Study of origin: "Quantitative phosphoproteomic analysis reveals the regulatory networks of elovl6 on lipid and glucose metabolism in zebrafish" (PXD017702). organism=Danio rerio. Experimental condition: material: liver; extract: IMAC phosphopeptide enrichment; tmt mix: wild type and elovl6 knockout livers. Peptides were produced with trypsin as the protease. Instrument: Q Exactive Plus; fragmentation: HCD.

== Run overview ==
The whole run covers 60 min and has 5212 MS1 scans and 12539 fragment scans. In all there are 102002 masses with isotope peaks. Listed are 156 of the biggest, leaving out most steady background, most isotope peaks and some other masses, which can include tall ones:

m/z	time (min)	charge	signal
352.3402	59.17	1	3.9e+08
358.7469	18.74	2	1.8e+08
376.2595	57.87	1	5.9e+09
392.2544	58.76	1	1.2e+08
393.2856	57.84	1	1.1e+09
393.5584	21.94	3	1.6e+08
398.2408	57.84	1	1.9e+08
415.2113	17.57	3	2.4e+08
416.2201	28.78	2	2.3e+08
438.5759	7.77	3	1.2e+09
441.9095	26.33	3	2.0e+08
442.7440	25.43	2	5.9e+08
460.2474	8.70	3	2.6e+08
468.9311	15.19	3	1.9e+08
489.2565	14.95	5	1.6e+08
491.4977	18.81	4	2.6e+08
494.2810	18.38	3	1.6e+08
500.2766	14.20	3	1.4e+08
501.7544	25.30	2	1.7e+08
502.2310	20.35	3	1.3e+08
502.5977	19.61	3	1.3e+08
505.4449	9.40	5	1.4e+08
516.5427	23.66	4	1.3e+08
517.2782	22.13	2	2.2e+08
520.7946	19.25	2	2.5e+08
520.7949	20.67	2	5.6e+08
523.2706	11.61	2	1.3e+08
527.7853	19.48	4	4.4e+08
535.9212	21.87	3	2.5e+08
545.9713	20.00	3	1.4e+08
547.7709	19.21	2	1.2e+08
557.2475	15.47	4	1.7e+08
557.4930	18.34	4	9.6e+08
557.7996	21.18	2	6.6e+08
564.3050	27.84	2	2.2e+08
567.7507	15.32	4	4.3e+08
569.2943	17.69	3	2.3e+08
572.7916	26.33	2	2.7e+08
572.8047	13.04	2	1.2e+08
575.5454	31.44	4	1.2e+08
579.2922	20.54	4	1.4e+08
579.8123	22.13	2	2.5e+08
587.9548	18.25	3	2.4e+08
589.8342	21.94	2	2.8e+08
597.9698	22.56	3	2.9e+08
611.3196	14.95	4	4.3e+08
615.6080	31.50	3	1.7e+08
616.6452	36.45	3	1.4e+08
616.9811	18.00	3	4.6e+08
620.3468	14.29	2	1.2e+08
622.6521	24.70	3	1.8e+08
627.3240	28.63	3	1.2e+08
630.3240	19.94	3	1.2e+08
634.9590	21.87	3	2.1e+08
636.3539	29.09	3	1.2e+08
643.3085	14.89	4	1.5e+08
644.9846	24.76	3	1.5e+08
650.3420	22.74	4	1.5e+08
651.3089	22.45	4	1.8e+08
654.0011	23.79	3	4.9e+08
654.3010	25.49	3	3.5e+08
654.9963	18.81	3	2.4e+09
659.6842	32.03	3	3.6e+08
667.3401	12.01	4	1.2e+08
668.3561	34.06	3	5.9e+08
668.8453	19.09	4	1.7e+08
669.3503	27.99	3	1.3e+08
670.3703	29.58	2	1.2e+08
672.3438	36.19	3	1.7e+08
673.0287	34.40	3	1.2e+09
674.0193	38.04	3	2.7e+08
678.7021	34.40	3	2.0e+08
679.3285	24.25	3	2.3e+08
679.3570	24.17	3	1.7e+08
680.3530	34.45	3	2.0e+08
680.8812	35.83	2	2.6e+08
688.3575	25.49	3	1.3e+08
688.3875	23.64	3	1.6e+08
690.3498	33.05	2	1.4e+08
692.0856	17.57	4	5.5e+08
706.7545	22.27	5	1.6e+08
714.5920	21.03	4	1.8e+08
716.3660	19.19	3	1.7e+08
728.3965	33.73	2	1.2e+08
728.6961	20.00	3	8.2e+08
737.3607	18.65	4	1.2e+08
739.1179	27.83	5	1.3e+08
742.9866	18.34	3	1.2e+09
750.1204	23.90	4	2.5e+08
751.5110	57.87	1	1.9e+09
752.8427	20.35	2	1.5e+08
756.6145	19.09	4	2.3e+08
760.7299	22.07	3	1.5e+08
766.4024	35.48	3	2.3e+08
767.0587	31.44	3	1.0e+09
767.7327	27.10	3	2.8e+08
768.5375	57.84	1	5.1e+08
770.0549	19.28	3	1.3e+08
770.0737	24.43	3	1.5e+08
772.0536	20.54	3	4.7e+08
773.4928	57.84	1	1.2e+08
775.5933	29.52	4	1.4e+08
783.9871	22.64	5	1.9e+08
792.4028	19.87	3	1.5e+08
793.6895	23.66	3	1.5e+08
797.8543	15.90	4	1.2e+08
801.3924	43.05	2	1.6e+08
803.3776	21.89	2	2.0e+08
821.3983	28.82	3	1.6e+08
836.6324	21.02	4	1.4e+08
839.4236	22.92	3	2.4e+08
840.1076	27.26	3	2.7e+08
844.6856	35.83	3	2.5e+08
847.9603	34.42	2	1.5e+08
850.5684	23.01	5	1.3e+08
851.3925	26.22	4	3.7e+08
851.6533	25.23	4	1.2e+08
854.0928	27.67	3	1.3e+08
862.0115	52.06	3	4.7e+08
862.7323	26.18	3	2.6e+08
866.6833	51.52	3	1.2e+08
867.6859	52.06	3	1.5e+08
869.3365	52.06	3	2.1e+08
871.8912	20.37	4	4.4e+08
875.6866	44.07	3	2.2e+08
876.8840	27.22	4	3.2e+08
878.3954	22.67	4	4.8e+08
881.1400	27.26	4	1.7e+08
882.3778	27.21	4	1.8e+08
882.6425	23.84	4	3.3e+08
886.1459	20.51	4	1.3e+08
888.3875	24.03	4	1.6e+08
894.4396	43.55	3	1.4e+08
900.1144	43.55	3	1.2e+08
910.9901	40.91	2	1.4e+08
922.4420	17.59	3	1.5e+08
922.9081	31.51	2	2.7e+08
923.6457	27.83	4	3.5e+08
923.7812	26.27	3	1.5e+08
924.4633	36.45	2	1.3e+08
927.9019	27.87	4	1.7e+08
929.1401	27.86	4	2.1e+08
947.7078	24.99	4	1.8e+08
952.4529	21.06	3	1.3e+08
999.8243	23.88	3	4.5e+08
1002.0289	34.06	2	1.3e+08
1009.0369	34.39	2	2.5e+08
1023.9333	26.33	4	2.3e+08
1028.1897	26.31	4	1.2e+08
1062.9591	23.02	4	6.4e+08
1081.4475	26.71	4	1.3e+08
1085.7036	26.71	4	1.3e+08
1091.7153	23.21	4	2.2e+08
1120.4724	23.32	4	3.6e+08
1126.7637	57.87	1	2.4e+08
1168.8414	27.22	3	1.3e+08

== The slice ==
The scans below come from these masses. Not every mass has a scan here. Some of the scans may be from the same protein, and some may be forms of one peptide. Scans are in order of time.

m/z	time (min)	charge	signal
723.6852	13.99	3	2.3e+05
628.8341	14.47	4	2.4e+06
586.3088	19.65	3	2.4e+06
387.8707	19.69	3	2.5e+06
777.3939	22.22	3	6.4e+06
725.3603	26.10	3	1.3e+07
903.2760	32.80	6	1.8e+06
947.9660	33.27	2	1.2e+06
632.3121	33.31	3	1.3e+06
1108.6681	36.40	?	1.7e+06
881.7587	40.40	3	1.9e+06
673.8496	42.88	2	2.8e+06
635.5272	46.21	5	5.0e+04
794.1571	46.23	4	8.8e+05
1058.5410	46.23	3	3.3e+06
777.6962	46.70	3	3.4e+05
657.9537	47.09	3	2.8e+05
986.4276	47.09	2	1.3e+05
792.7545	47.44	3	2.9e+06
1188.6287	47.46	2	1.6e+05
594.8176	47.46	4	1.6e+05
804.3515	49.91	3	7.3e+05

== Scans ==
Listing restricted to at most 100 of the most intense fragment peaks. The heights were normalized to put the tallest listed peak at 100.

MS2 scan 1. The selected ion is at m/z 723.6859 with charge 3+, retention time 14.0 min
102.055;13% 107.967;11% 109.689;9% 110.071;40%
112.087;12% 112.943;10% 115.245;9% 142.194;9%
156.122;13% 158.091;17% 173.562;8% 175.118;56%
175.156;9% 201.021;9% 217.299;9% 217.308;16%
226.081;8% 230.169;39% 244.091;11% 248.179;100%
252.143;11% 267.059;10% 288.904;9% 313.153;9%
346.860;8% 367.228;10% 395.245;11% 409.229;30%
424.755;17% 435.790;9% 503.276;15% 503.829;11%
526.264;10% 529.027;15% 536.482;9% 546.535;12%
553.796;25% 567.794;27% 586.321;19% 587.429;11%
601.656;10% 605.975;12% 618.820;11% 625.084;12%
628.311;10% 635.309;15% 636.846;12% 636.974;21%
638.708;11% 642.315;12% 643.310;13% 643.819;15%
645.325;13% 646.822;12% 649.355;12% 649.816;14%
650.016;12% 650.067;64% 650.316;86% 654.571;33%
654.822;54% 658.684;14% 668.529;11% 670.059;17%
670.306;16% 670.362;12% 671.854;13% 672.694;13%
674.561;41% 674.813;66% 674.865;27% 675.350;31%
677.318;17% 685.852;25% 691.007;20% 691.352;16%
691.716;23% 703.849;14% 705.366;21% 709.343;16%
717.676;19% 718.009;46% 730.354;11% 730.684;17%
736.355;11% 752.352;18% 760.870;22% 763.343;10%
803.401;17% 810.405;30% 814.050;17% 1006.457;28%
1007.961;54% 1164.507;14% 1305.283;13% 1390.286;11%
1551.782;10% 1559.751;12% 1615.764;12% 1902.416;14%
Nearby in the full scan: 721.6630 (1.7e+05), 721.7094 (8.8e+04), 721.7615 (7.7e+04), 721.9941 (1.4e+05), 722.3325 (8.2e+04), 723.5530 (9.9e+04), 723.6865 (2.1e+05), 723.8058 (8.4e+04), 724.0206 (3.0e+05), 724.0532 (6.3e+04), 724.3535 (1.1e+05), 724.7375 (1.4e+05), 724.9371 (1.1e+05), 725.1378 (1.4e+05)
Possible peptides:
1. [TMT6plex]-K[TMT6plex]C[Carbamidomethyl]EEETGNNVQC[Carbamidomethyl]SR (confidence 99%)
Assignments: 175.118 is y(1), 763.343 is y(6), 1164.507 is y(10), 587.429 is b(1), 503.276 is b(4)^2+, 567.794 is b(5)^2+, 646.822 is b(7)^2+, 703.849 is b(8)^2+, 760.870 is b(9)^2+, 810.405 is b(10)^2+, 158.091 is y(1)-NH3, 752.352 is b(9)-NH3^2+, 717.676 is precursor-H2O^3+, 718.009 is precursor-NH3^3+, 102.055 is immonium E, 112.087 is immonium R-NH3, 230.169 is intact tag

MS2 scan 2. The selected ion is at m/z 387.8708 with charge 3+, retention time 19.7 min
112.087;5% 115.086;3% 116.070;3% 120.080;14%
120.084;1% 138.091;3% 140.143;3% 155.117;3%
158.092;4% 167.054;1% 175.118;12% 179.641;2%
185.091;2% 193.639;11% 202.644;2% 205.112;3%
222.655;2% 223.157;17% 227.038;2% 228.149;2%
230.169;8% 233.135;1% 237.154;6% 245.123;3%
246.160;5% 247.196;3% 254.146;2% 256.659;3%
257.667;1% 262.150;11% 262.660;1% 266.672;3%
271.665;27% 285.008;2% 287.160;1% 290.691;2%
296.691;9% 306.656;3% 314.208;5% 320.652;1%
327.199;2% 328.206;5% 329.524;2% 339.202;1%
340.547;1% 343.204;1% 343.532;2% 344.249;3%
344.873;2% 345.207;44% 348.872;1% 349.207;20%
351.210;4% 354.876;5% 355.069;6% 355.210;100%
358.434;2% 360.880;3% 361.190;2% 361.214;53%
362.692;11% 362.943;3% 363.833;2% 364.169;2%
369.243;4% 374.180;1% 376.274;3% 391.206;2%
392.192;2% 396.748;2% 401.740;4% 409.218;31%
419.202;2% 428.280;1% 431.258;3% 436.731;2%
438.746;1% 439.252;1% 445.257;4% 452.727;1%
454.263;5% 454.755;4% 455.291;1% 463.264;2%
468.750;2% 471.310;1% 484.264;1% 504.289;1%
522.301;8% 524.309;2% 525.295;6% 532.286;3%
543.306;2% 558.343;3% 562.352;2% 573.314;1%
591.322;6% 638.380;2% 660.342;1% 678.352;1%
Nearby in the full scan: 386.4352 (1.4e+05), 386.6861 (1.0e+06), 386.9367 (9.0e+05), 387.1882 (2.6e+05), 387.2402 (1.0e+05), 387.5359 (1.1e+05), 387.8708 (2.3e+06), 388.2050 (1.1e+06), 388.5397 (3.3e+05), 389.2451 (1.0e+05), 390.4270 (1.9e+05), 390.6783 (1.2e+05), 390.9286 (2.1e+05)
Possible peptides:
1. [TMT6plex]-RSS[Phospho]IFSR (confidence 80%)
2. [TMT6plex]-RS[Phospho]SIFSR (confidence 15%)
Assignments, assuming the first: 175.118 is y(1), 262.150 is y(2), 409.218 is y(3), 205.112 is y(3)^2+, 522.301 is y(4), 193.639 is b(1)^2+, 237.154 is b(2)^2+, 320.652 is b(3)^2+, 158.092 is y(1)-NH3, 245.123 is y(2)-NH3, 391.206 is y(3)-H2O, 392.192 is y(3)-NH3, 504.289 is y(4)-H2O, 591.322 is y(5)-H3PO4, 678.352 is y(6)-H3PO4, 455.291 is b(2)-H2O, 228.149 is b(2)-H2O^2+, 271.665 is b(3)-H3PO4^2+, 328.206 is b(4)-H3PO4^2+, 401.740 is b(5)-H3PO4^2+, 445.257 is b(6)-H3PO4^2+, 355.210 is precursor-H3PO4^3+, 112.087 is immonium R-NH3, 120.080 is immonium F, 230.169 is intact tag

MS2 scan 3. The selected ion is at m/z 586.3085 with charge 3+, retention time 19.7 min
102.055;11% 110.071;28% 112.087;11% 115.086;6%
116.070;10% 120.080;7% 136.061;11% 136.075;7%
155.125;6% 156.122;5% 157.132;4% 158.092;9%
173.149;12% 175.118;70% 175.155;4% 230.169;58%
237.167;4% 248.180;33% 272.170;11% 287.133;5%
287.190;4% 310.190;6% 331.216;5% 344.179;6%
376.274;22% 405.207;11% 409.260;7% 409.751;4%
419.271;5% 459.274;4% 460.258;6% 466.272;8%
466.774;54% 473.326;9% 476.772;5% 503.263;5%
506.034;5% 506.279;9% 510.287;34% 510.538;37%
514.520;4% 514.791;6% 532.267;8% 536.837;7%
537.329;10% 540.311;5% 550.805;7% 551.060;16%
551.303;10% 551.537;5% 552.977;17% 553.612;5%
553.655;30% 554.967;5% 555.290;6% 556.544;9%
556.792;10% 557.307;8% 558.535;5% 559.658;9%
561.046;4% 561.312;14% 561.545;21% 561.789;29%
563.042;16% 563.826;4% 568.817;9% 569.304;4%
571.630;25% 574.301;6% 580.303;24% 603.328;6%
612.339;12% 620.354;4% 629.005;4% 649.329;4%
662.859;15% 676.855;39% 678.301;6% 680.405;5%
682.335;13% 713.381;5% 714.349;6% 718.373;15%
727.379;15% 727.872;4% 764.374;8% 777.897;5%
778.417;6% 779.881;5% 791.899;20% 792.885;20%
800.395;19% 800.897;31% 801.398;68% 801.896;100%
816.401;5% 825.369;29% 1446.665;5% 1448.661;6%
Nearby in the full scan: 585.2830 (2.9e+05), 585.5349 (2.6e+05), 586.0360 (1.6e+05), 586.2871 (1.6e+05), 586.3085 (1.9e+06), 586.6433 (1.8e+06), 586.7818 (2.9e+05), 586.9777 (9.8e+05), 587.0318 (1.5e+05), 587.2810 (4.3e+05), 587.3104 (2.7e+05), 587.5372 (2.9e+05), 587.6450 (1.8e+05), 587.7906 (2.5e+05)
Possible peptides:
1. [TMT6plex]-TEK[TMT6plex]DFGSETER (confidence 99%)
Assignments: 175.118 is y(1), 405.207 is y(3), 678.301 is y(6), 825.369 is y(7), 649.329 is y(9)^2+, 331.216 is b(1), 460.258 is b(2), 409.260 is b(3)^2+, 466.774 is b(4)^2+, 540.311 is b(5)^2+, 568.817 is b(6)^2+, 612.339 is b(7)^2+, 676.855 is b(8)^2+, 727.379 is b(9)^2+, 791.899 is b(10)^2+, 158.092 is y(1)-NH3, 287.133 is y(2)-NH3, 603.328 is b(7)-H2O^2+, 718.373 is b(9)-H2O^2+, 580.303 is precursor-H2O^3+, 620.354 is internal K[TMT6plex]DF, 102.055 is immonium E, 112.087 is immonium R-NH3, 120.080 is immonium F, 230.169 is intact tag

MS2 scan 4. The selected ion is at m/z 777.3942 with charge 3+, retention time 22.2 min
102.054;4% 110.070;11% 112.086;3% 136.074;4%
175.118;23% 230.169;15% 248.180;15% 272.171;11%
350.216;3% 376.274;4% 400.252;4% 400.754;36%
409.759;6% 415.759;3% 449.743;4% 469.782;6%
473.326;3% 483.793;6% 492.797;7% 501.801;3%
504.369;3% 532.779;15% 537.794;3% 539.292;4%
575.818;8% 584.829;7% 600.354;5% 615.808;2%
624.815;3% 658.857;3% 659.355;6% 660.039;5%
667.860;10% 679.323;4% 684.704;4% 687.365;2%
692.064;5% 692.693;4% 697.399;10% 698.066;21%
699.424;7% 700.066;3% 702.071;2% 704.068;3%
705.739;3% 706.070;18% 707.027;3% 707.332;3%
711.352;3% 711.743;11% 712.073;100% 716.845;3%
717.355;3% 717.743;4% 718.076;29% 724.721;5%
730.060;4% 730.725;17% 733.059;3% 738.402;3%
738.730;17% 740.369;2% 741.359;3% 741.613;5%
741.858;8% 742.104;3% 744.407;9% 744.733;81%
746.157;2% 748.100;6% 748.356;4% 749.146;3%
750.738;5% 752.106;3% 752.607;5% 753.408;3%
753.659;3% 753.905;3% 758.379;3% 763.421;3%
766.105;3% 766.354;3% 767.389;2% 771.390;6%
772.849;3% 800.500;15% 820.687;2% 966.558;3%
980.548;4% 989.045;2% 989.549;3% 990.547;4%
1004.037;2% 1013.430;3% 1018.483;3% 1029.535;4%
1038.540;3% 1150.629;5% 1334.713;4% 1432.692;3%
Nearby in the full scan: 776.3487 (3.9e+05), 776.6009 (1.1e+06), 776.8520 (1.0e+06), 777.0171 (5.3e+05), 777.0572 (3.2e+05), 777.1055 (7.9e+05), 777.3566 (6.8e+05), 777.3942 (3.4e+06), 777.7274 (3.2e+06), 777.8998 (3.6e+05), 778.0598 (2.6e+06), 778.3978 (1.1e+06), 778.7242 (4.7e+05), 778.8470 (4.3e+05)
Possible peptides:
1. [TMT6plex]-SGK[TMT6plex]S[Phospho]PSPSPTS[Phospho]PASLRR (confidence 75%)
2. [TMT6plex]-SGK[TMT6plex]S[Phospho]PSPS[Phospho]PTSPASLRR (confidence 5%)
3. other (confidence 20%)
Assignments, assuming the first: 175.118 is y(1), 699.424 is y(6), 350.216 is y(6)^2+, 1432.692 is y(13), 716.845 is y(13)^2+, 449.743 is b(4)^2+, 1150.629 is y(11)-H3PO4, 575.818 is y(11)-H3PO4^2+, 615.808 is y(11)-H2O^2+, 1334.713 is y(13)-H3PO4, 667.860 is y(13)-H3PO4^2+, 800.500 is b(4)-H3PO4, 400.754 is b(4)-H3PO4^2+, 492.797 is b(6)-H3PO4^2+, 532.779 is b(6)-H2O^2+, 767.389 is b(11)-H3PO4^2+, 1029.535 is b(16)-H3PO4^2+, 744.733 is precursor-H3PO4^3+, 771.390 is precursor-H2O^3+, 112.086 is immonium R-NH3, 230.169 is intact tag

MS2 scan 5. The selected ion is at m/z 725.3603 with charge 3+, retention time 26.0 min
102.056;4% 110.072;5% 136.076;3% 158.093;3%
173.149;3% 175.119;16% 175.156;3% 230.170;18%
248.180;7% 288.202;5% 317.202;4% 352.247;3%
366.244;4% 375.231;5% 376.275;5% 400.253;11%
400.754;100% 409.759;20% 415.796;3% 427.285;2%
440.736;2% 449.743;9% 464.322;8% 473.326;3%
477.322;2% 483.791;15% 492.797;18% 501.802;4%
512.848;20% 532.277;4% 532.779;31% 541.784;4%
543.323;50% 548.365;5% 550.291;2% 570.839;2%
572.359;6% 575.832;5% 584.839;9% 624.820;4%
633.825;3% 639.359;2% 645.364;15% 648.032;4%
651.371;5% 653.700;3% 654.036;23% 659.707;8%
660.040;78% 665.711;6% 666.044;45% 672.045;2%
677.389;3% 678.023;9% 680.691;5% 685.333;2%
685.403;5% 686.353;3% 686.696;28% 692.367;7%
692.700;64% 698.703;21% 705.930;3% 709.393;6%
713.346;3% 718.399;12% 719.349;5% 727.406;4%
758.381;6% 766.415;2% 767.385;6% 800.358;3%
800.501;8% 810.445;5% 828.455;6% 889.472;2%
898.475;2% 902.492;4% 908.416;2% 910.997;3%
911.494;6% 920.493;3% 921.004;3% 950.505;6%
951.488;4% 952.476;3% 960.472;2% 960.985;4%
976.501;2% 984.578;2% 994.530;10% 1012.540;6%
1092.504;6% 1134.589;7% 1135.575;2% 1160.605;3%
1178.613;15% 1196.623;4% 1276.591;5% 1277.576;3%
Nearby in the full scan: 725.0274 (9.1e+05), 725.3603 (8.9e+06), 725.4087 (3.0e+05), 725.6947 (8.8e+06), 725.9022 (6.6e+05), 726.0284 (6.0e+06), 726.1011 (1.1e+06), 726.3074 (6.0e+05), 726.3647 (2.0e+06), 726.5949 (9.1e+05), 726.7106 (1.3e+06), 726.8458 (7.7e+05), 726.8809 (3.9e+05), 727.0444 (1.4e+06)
Possible peptides:
1. [TMT6plex]-SGK[TMT6plex]S[Phospho]PSPSPTS[Phospho]PASLR (confidence 80%)
2. [TMT6plex]-SGK[TMT6plex]S[Phospho]PSPS[Phospho]PTSPASLR (confidence 15%)
Assignments, assuming the first: 175.119 is y(1), 288.202 is y(2), 375.231 is y(3), 543.323 is y(5), 908.416 is y(8), 1092.504 is y(10), 1276.591 is y(12), 317.202 is b(1), 366.244 is b(3)^2+, 898.475 is b(4), 449.743 is b(4)^2+, 541.784 is b(6)^2+, 633.825 is b(8)^2+, 158.093 is y(1)-NH3, 810.445 is y(8)-H3PO4, 994.530 is y(10)-H3PO4, 1178.613 is y(12)-H3PO4, 800.501 is b(4)-H3PO4, 400.754 is b(4)-H3PO4^2+, 440.736 is b(4)-H2O^2+, 984.578 is b(6)-H3PO4, 492.797 is b(6)-H3PO4^2+, 532.779 is b(6)-H2O^2+, 584.839 is b(8)-H3PO4^2+, 624.820 is b(8)-H2O^2+, 767.385 is b(11)-H3PO4^2+, 951.488 is b(15)-H3PO4^2+, 692.700 is precursor-H3PO4^3+, 719.349 is precursor-H2O^3+, 230.170 is intact tag

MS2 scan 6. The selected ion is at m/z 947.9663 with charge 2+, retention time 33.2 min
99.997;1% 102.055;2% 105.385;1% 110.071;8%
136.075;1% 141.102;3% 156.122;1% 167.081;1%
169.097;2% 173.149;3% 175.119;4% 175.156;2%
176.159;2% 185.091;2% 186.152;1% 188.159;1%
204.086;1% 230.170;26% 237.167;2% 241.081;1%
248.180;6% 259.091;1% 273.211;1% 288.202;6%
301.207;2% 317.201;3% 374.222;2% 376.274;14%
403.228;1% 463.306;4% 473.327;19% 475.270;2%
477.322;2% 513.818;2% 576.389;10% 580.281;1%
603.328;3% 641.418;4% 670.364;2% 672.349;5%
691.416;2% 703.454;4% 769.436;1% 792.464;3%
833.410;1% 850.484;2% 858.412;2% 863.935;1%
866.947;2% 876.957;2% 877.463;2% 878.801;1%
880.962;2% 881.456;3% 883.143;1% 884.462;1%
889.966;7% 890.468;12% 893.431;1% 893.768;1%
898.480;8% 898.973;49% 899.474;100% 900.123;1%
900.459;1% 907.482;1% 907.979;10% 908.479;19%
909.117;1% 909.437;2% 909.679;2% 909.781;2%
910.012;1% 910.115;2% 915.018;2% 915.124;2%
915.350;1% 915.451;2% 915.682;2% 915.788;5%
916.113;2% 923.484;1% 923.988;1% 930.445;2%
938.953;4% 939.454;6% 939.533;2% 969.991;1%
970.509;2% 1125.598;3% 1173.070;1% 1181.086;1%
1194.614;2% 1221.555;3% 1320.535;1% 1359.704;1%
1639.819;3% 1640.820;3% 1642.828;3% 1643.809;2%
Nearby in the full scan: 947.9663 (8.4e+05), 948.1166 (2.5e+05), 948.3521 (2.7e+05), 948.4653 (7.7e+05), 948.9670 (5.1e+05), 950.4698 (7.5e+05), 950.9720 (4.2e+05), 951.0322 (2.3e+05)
Possible peptides:
1. [TMT6plex]-SGTQS[Phospho]GEFTDLSK[TMT6plex] (confidence 99%)
Assignments: 376.274 is y(1), 463.306 is y(2), 576.389 is y(3), 691.416 is y(4), 792.464 is y(5), 939.533 is y(6), 1125.598 is y(8), 317.201 is b(1), 374.222 is b(2), 475.270 is b(3), 603.328 is b(4), 1194.614 is y(9)-H3PO4, 672.349 is b(5)-H3PO4, 858.412 is b(7)-H3PO4, 1221.555 is b(10)-H3PO4, 898.973 is precursor-H3PO4^2+, 938.953 is precursor-H2O^2+, 939.454 is precursor-NH3^2+, 102.055 is immonium E, 230.170 is intact tag, 899.474 is precursor-H3PO4^2+ isotope

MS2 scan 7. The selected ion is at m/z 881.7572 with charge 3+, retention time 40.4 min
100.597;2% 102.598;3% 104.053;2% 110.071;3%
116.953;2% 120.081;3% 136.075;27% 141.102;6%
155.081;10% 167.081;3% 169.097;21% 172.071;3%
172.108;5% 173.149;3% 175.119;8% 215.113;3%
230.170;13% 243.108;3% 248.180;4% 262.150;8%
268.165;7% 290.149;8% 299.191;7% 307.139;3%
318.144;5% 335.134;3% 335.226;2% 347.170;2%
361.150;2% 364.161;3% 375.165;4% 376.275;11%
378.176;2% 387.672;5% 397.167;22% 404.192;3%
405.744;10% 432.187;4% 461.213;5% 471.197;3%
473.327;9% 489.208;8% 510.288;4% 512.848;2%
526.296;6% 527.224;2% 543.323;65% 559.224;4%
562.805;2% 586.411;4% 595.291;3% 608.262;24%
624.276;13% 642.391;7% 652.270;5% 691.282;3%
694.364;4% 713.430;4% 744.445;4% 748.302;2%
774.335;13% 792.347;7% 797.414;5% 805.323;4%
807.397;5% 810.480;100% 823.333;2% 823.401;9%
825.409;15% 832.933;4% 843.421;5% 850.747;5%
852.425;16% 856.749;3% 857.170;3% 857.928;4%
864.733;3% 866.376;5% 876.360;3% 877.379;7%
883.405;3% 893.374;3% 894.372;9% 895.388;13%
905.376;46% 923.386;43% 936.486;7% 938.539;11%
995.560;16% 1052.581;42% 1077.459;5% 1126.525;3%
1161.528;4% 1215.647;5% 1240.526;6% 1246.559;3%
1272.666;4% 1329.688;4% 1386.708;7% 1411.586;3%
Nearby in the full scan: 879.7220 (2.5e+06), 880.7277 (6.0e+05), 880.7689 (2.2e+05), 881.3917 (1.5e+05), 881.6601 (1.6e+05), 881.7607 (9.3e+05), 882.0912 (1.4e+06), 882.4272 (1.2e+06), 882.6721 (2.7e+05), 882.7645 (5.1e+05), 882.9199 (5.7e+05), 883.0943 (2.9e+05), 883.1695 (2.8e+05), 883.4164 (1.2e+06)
Possible peptides: no reliable match

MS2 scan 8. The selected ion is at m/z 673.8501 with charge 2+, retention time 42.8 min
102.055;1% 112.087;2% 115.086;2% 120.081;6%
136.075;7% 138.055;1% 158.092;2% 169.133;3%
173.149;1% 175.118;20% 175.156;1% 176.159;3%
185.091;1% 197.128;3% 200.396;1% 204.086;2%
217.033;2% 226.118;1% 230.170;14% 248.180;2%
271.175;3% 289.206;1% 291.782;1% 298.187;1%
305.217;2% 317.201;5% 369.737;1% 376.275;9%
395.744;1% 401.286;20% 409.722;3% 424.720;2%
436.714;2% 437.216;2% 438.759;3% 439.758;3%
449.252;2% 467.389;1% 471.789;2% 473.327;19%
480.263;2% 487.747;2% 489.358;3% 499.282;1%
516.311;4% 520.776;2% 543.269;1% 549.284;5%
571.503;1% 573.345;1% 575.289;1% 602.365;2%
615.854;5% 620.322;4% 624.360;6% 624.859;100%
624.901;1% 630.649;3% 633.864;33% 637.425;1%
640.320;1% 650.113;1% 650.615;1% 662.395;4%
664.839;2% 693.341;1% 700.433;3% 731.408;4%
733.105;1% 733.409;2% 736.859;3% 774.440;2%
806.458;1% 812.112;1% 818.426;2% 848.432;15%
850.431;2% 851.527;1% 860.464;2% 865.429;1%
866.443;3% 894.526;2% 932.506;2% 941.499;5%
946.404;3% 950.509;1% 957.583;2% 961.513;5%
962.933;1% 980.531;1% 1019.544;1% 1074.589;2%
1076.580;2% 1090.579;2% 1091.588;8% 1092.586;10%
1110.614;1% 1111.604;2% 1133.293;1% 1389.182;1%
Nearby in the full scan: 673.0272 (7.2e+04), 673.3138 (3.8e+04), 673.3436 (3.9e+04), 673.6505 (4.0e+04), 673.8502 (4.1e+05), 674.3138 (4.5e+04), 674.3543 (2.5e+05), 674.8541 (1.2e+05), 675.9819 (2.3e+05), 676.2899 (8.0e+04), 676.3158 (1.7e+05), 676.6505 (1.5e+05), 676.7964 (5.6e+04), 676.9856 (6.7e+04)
Possible peptides:
1. [TMT6plex]-SYS[Phospho]AIDLIR (confidence 50%)
2. [TMT6plex]-SYS[Phospho]ALDLLR (confidence 50%)
Assignments, assuming the first: 175.118 is y(1), 401.286 is y(3), 516.311 is y(4), 700.433 is y(6), 317.201 is b(1), 480.263 is b(2), 946.404 is b(6), 158.092 is y(1)-NH3, 271.175 is y(2)-NH3, 499.282 is y(4)-NH3, 932.506 is y(8)-H3PO4, 549.284 is b(3)-H3PO4, 620.322 is b(4)-H3PO4, 733.409 is b(5)-H3PO4, 848.432 is b(6)-H3PO4, 961.513 is b(7)-H3PO4, 1074.589 is b(8)-H3PO4, 289.206 is a(1), 624.859 is precursor-H3PO4^2+, 664.839 is precursor-H2O^2+, 112.087 is immonium R-NH3, 136.075 is immonium Y, 230.170 is intact tag

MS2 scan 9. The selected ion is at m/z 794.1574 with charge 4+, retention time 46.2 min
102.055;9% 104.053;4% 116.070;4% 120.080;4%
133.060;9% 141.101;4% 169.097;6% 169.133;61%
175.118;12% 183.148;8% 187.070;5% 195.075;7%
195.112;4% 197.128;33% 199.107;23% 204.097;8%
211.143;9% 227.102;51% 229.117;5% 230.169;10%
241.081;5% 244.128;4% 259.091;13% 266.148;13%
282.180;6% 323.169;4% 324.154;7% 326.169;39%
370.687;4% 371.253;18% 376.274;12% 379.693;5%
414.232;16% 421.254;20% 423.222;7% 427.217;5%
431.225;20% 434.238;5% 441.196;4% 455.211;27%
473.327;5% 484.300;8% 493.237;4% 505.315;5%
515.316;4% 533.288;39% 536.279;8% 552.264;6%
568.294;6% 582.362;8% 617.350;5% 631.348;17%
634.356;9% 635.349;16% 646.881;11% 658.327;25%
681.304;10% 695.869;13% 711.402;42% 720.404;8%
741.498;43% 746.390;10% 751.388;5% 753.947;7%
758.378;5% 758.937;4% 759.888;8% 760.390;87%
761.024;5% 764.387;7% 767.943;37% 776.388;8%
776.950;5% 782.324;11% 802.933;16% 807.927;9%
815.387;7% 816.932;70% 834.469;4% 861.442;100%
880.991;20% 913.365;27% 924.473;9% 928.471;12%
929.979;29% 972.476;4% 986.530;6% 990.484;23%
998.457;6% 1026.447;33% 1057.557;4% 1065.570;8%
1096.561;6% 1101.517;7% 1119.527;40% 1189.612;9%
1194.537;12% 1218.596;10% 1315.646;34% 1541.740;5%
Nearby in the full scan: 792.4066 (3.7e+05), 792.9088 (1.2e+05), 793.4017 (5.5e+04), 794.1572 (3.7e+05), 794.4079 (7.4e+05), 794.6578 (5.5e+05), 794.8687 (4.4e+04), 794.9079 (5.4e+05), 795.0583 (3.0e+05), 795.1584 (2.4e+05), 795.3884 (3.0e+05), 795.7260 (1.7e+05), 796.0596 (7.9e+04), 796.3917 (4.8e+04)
Possible peptides:
1. [TMT6plex]-AK[TMT6plex]T[Phospho]PEPVEELPEPVEEPEVDFVR (confidence 99%)
Assignments: 175.118 is y(1), 421.254 is y(3), 536.279 is y(4), 635.349 is y(5), 764.387 is y(6), 861.442 is y(7), 431.225 is y(7)^2+, 990.484 is y(8), 1119.527 is y(9), 1218.596 is y(10), 1315.646 is y(11), 658.327 is y(11)^2+, 1541.740 is y(13), 1065.570 is b(5), 533.288 is b(5)^2+, 631.348 is b(7)^2+, 695.869 is b(8)^2+, 760.390 is b(9)^2+, 816.932 is b(10)^2+, 929.979 is b(12)^2+, 972.476 is y(8)-H2O, 1101.517 is y(9)-H2O, 741.498 is b(3)-H3PO4, 371.253 is b(3)-H3PO4^2+, 484.300 is b(5)-H3PO4^2+, 582.362 is b(7)-H3PO4^2+, 646.881 is b(8)-H3PO4^2+, 711.402 is b(9)-H3PO4^2+, 751.388 is b(9)-H2O^2+, 767.943 is b(10)-H3PO4^2+, 807.927 is b(10)-H2O^2+, 880.991 is b(12)-H3PO4^2+, 169.133 is internal PV-CO, 183.148 is internal LP-CO, 197.128 is internal PV, 199.107 is internal PE-CO, 211.143 is internal LP, 227.102 is internal PE, 229.117 is internal VE, 241.081 is internal EE-H2O, 259.091 is internal EE, 324.154 is internal PEP, 326.169 is internal EPV, 423.222 is internal PEPV, 441.196 is internal PEVD, 455.211 is internal EPVE, 552.264 is internal PEPVE, 568.294 is internal PVEEL, 681.304 is internal PEPVEE, 102.055 is immonium E, 120.080 is immonium F, 230.169 is intact tag

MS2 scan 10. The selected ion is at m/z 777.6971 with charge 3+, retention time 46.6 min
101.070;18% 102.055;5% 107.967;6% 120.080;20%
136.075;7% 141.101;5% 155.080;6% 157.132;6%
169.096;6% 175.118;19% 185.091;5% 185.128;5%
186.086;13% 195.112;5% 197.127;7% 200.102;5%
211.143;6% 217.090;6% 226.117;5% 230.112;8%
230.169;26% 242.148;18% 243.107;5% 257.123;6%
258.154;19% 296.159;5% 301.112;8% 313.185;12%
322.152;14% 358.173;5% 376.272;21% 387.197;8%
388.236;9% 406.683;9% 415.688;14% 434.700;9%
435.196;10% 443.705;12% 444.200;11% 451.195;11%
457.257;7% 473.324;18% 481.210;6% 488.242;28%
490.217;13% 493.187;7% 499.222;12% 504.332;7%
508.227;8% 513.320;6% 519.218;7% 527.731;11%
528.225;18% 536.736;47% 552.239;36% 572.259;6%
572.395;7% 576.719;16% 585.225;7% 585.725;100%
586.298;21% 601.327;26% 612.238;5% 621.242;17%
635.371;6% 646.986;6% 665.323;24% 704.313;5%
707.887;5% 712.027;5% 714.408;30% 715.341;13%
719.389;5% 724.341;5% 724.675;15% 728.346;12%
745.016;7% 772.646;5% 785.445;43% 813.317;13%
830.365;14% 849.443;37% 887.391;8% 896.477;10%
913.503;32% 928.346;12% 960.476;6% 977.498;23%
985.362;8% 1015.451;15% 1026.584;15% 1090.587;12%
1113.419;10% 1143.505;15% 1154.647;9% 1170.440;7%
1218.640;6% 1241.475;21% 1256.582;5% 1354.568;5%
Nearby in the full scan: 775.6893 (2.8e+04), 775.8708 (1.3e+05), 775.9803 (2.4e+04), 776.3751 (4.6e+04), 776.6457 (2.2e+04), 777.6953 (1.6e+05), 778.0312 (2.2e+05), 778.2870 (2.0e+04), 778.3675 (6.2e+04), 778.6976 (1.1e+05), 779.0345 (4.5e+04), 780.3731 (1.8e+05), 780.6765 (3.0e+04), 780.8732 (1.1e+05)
Possible peptides:
1. [TMT6plex]-SAS[Phospho]EEDGQGALQALLTEM[Oxidation]R (confidence 90%)
2. [TMT6plex]-S[Phospho]ASEEDGQGALQALLTEM[Oxidation]R (confidence 10%)
Assignments, assuming the first: 175.118 is y(1), 322.152 is y(2), 451.195 is y(3), 552.239 is y(4), 665.323 is y(5), 849.443 is y(7), 977.498 is y(8), 1090.587 is y(9), 1218.640 is y(11), 388.236 is b(2), 813.317 is b(5), 928.346 is b(6), 985.362 is b(7), 1113.419 is b(8), 1170.440 is b(9), 1241.475 is b(10), 1354.568 is b(11), 258.154 is y(2)-CH4SO, 387.197 is y(3)-CH4SO, 488.242 is y(4)-CH4SO, 601.327 is y(5)-CH4SO, 714.408 is y(6)-CH4SO, 785.445 is y(7)-CH4SO, 913.503 is y(8)-CH4SO, 960.476 is y(8)-NH3, 1026.584 is y(9)-CH4SO, 1154.647 is y(11)-CH4SO, 457.257 is b(3)-H3PO4, 586.298 is b(4)-H3PO4, 715.341 is b(5)-H3PO4, 830.365 is b(6)-H3PO4, 887.391 is b(7)-H3PO4, 1015.451 is b(8)-H3PO4, 1143.505 is b(10)-H3PO4, 1256.582 is b(11)-H3PO4, 242.148 is internal GAL, 243.107 is internal GQG, 257.123 is internal QGA, 301.112 is internal DGQ, 313.185 is internal ALQ, 101.070 is immonium Q, 102.055 is immonium E, 230.169 is intact tag

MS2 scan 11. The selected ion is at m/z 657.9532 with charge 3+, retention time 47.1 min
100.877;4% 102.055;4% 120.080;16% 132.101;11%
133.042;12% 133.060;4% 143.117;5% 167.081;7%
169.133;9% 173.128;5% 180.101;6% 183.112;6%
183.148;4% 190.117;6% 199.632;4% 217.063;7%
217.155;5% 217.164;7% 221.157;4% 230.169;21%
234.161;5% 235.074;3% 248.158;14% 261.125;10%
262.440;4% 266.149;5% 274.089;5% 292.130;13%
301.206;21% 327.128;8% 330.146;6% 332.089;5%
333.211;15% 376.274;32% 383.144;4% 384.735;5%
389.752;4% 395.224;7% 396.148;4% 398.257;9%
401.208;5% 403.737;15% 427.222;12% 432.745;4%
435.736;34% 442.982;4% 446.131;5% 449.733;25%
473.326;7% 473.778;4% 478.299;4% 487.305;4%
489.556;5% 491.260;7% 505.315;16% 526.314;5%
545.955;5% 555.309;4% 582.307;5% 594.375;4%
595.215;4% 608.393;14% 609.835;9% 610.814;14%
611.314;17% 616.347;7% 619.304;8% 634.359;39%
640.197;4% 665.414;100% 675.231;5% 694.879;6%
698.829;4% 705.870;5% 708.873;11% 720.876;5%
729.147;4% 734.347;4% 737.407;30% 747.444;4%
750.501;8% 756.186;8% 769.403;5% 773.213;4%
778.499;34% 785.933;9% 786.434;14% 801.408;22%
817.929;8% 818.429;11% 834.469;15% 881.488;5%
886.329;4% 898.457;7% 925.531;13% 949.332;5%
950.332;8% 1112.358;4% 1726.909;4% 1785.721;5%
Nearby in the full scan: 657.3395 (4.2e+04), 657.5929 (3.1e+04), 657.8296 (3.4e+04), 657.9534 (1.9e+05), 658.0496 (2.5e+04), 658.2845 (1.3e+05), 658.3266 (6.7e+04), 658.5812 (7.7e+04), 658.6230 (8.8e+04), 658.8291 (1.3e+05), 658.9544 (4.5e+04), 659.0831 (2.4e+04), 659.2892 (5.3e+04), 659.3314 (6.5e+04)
Possible peptides:
1. [TMT6plex]-APPLGLM[Oxidation]PDNS[Phospho]M[Oxidation]DC[Carbamidomethyl]L (confidence 99%)
Assignments: 132.101 is y(1), 292.130 is y(2), 301.206 is b(1), 398.257 is b(2), 608.393 is b(4), 665.414 is b(5), 778.499 is b(6), 925.531 is b(7), 949.332 is y(8)-H3PO4, 750.501 is a(6), 327.128 is internal PDN, 478.299 is internal PPLGL, 756.186 is internal PDNS[Phospho]M[Oxidation]D, 133.042 is immonium C(cam), 230.169 is intact tag

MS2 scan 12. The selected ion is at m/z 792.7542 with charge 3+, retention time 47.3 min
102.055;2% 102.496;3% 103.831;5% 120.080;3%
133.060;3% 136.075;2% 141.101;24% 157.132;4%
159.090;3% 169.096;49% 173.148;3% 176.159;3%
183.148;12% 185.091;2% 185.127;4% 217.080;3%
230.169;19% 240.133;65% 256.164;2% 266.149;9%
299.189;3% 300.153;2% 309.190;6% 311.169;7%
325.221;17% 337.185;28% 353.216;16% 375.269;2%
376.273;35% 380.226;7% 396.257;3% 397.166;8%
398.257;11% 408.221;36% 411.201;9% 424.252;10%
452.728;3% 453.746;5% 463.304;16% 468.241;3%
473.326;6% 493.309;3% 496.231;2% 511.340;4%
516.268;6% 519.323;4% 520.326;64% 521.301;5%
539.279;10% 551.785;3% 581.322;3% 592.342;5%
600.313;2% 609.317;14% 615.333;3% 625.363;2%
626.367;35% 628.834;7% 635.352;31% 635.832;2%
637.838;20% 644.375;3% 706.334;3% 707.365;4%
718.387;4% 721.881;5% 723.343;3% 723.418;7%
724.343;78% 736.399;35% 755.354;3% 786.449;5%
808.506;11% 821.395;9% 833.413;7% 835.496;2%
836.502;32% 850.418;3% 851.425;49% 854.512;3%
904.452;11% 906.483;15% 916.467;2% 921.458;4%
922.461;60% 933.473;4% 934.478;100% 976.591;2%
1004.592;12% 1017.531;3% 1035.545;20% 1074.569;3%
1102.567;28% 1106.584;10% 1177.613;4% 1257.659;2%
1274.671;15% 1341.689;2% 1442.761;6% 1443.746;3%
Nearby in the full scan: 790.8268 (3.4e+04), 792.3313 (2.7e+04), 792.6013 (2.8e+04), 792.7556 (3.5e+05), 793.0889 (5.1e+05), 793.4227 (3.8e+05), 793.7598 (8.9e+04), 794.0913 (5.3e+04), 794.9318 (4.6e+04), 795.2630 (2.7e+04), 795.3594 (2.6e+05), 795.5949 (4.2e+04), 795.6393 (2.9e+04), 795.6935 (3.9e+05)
Possible peptides:
1. [TMT6plex]-S[Phospho]VIDPIPAPAAIADTDGSK[TMT6plex] (confidence 99%)
Assignments: 376.273 is y(1), 463.304 is y(2), 520.326 is y(3), 635.352 is y(4), 736.399 is y(5), 851.425 is y(6), 922.461 is y(7), 1035.545 is y(8), 1106.584 is y(9), 1177.613 is y(10), 1274.671 is y(11), 637.838 is y(11)^2+, 1442.761 is y(13), 721.881 is y(13)^2+, 397.166 is b(1), 496.231 is b(2), 609.317 is b(3), 724.343 is b(4), 821.395 is b(5), 934.478 is b(6), 1102.567 is b(8), 1341.689 is b(11), 718.387 is y(5)-H2O, 833.413 is y(6)-H2O, 904.452 is y(7)-H2O, 452.728 is y(7)-H2O^2+, 1017.531 is y(8)-H2O, 628.834 is y(11)-H2O^2+, 398.257 is b(2)-H3PO4, 511.340 is b(3)-H3PO4, 626.367 is b(4)-H3PO4, 706.334 is b(4)-H2O, 723.418 is b(5)-H3PO4, 836.502 is b(6)-H3PO4, 916.467 is b(6)-H2O, 1004.592 is b(8)-H3PO4, 468.241 is a(2), 581.322 is a(3), 906.483 is a(6), 1074.569 is a(8), 141.101 is internal PA-CO, 157.132 is internal AI-CO, 169.096 is internal PA, 185.127 is internal AI, 217.080 is internal DT, 240.133 is internal APA, 256.164 is internal AAI, 266.149 is internal PAP, 300.153 is internal IAD, 311.169 is internal APAA, 337.185 is internal PAPA, 353.216 is internal PAAI, 408.221 is internal PAPAA, 424.252 is internal PAAIA, 521.301 is internal PAPAAI, 539.279 is internal PAAIAD, 230.169 is intact tag

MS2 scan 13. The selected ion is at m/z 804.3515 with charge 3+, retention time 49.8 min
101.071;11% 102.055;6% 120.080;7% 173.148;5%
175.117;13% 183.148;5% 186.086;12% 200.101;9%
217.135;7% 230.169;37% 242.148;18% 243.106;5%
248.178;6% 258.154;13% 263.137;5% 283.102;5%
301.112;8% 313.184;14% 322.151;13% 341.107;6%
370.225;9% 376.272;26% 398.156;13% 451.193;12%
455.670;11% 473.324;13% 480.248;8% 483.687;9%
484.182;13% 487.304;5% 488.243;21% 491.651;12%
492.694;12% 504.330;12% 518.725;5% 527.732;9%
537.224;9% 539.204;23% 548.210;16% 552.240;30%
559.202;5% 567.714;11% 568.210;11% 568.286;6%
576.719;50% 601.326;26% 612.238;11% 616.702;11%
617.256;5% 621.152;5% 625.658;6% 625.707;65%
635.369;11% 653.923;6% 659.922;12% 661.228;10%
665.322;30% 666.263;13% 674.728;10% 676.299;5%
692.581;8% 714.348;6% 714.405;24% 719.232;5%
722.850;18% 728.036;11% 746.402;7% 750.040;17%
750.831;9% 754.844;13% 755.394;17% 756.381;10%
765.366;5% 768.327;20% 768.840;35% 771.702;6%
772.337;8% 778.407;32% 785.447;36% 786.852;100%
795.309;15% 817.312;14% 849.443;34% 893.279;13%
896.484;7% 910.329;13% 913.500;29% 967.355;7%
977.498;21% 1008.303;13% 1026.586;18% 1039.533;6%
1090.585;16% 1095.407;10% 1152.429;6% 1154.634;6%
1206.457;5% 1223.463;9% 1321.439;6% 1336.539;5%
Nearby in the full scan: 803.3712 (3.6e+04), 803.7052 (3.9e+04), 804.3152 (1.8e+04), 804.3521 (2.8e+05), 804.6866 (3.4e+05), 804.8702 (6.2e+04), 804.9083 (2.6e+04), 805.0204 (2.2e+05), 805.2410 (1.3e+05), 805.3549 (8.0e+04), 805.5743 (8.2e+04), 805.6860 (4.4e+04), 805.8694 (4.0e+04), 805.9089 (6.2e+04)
Against scan 10, this peptide measures about 79.96 Da heavier. Shared peaks include that scan's y(1), y(2), y(3), y(4), y(5), y(7), y(8) and y(9). Shifted by that mass: scan 10's b(5) to 893.279, b(6) to 1008.303, b(10) to 1321.439.
Possible peptides:
1. [TMT6plex]-S[Phospho]AS[Phospho]EEDGQGALQALLTEM[Oxidation]R (confidence 99%)
Assignments: 175.117 is y(1), 322.151 is y(2), 451.193 is y(3), 552.240 is y(4), 665.322 is y(5), 778.407 is y(6), 849.443 is y(7), 977.498 is y(8), 1090.585 is y(9), 893.279 is b(5), 1008.303 is b(6), 1321.439 is b(10), 258.154 is y(2)-CH4SO, 488.243 is y(4)-CH4SO, 601.326 is y(5)-CH4SO, 714.405 is y(6)-CH4SO, 785.447 is y(7)-CH4SO, 913.500 is y(8)-CH4SO, 480.248 is y(8)-H2O^2+, 1026.586 is y(9)-CH4SO, 370.225 is b(2)-H3PO4, 537.224 is b(3)-H3PO4, 666.263 is b(4)-H3PO4, 795.309 is b(5)-H3PO4, 910.329 is b(6)-H3PO4, 967.355 is b(7)-H3PO4, 1095.407 is b(8)-H3PO4, 1152.429 is b(9)-H3PO4, 1223.463 is b(10)-H3PO4, 1336.539 is b(11)-H3PO4, 242.148 is internal GAL, 243.106 is internal GQG, 301.112 is internal DGQ, 313.184 is internal ALQ, 101.071 is immonium Q, 102.055 is immonium E, 230.169 is intact tag

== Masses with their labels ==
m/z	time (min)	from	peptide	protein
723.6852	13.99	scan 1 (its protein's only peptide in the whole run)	[TMT6plex]-K[TMT6plex]C[Carbamidomethyl]EEETGNNVQC[Carbamidomethyl]SR	ccser2b (rests on one peptide)
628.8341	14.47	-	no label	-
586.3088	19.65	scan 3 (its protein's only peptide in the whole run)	[TMT6plex]-TEK[TMT6plex]DFGSETER	ttc1 (rests on one peptide)
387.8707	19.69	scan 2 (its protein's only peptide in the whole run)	[TMT6plex]-RSS[Phospho]IFSR (site uncertain)	ccr2 (rests on one peptide)
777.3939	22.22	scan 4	[TMT6plex]-SGK[TMT6plex]S[Phospho]PSPSPTS[Phospho]PASLRR (uncertain)	dclk1b, if the peptide is right
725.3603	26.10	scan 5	[TMT6plex]-SGK[TMT6plex]S[Phospho]PSPSPTS[Phospho]PASLR (site uncertain)	dclk1b
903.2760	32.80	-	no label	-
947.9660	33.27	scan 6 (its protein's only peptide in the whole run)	[TMT6plex]-SGTQS[Phospho]GEFTDLSK[TMT6plex]	tbcb (rests on one peptide)
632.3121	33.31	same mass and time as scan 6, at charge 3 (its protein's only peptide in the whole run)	[TMT6plex]-SGTQS[Phospho]GEFTDLSK[TMT6plex]	tbcb (rests on one peptide)
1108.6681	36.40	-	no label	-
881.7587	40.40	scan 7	no label	-
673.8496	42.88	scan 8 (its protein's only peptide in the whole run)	[TMT6plex]-SYS[Phospho]AIDLIR (I or L uncertain)	slc22a6 (or a close relative) (rests on one peptide)
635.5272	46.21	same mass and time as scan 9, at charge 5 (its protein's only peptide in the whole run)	[TMT6plex]-AK[TMT6plex]T[Phospho]PEPVEELPEPVEEPEVDFVR	si:ch211-107m4.1 (rests on one peptide)
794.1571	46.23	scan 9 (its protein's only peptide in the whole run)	[TMT6plex]-AK[TMT6plex]T[Phospho]PEPVEELPEPVEEPEVDFVR	si:ch211-107m4.1 (rests on one peptide)
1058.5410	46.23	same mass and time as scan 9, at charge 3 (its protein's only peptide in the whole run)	[TMT6plex]-AK[TMT6plex]T[Phospho]PEPVEELPEPVEEPEVDFVR	si:ch211-107m4.1 (rests on one peptide)
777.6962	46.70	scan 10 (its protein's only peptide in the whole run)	[TMT6plex]-SAS[Phospho]EEDGQGALQALLTEM[Oxidation]R (site uncertain)	si:ch211-155m12.1 (rests on one peptide)
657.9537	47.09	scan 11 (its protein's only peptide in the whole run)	[TMT6plex]-APPLGLM[Oxidation]PDNS[Phospho]M[Oxidation]DC[Carbamidomethyl]L	asf1bb (rests on one peptide)
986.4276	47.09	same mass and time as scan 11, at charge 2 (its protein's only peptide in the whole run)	[TMT6plex]-APPLGLM[Oxidation]PDNS[Phospho]M[Oxidation]DC[Carbamidomethyl]L	asf1bb (rests on one peptide)
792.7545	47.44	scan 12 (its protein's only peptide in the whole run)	[TMT6plex]-S[Phospho]VIDPIPAPAAIADTDGSK[TMT6plex]	pak2a (rests on one peptide)
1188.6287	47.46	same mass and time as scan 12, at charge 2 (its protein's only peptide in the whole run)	[TMT6plex]-S[Phospho]VIDPIPAPAAIADTDGSK[TMT6plex]	pak2a (rests on one peptide)
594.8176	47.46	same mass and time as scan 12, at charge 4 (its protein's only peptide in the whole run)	[TMT6plex]-S[Phospho]VIDPIPAPAAIADTDGSK[TMT6plex]	pak2a (rests on one peptide)
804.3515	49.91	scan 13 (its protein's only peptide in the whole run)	[TMT6plex]-S[Phospho]AS[Phospho]EEDGQGALQALLTEM[Oxidation]R	si:ch211-155m12.1 (rests on one peptide)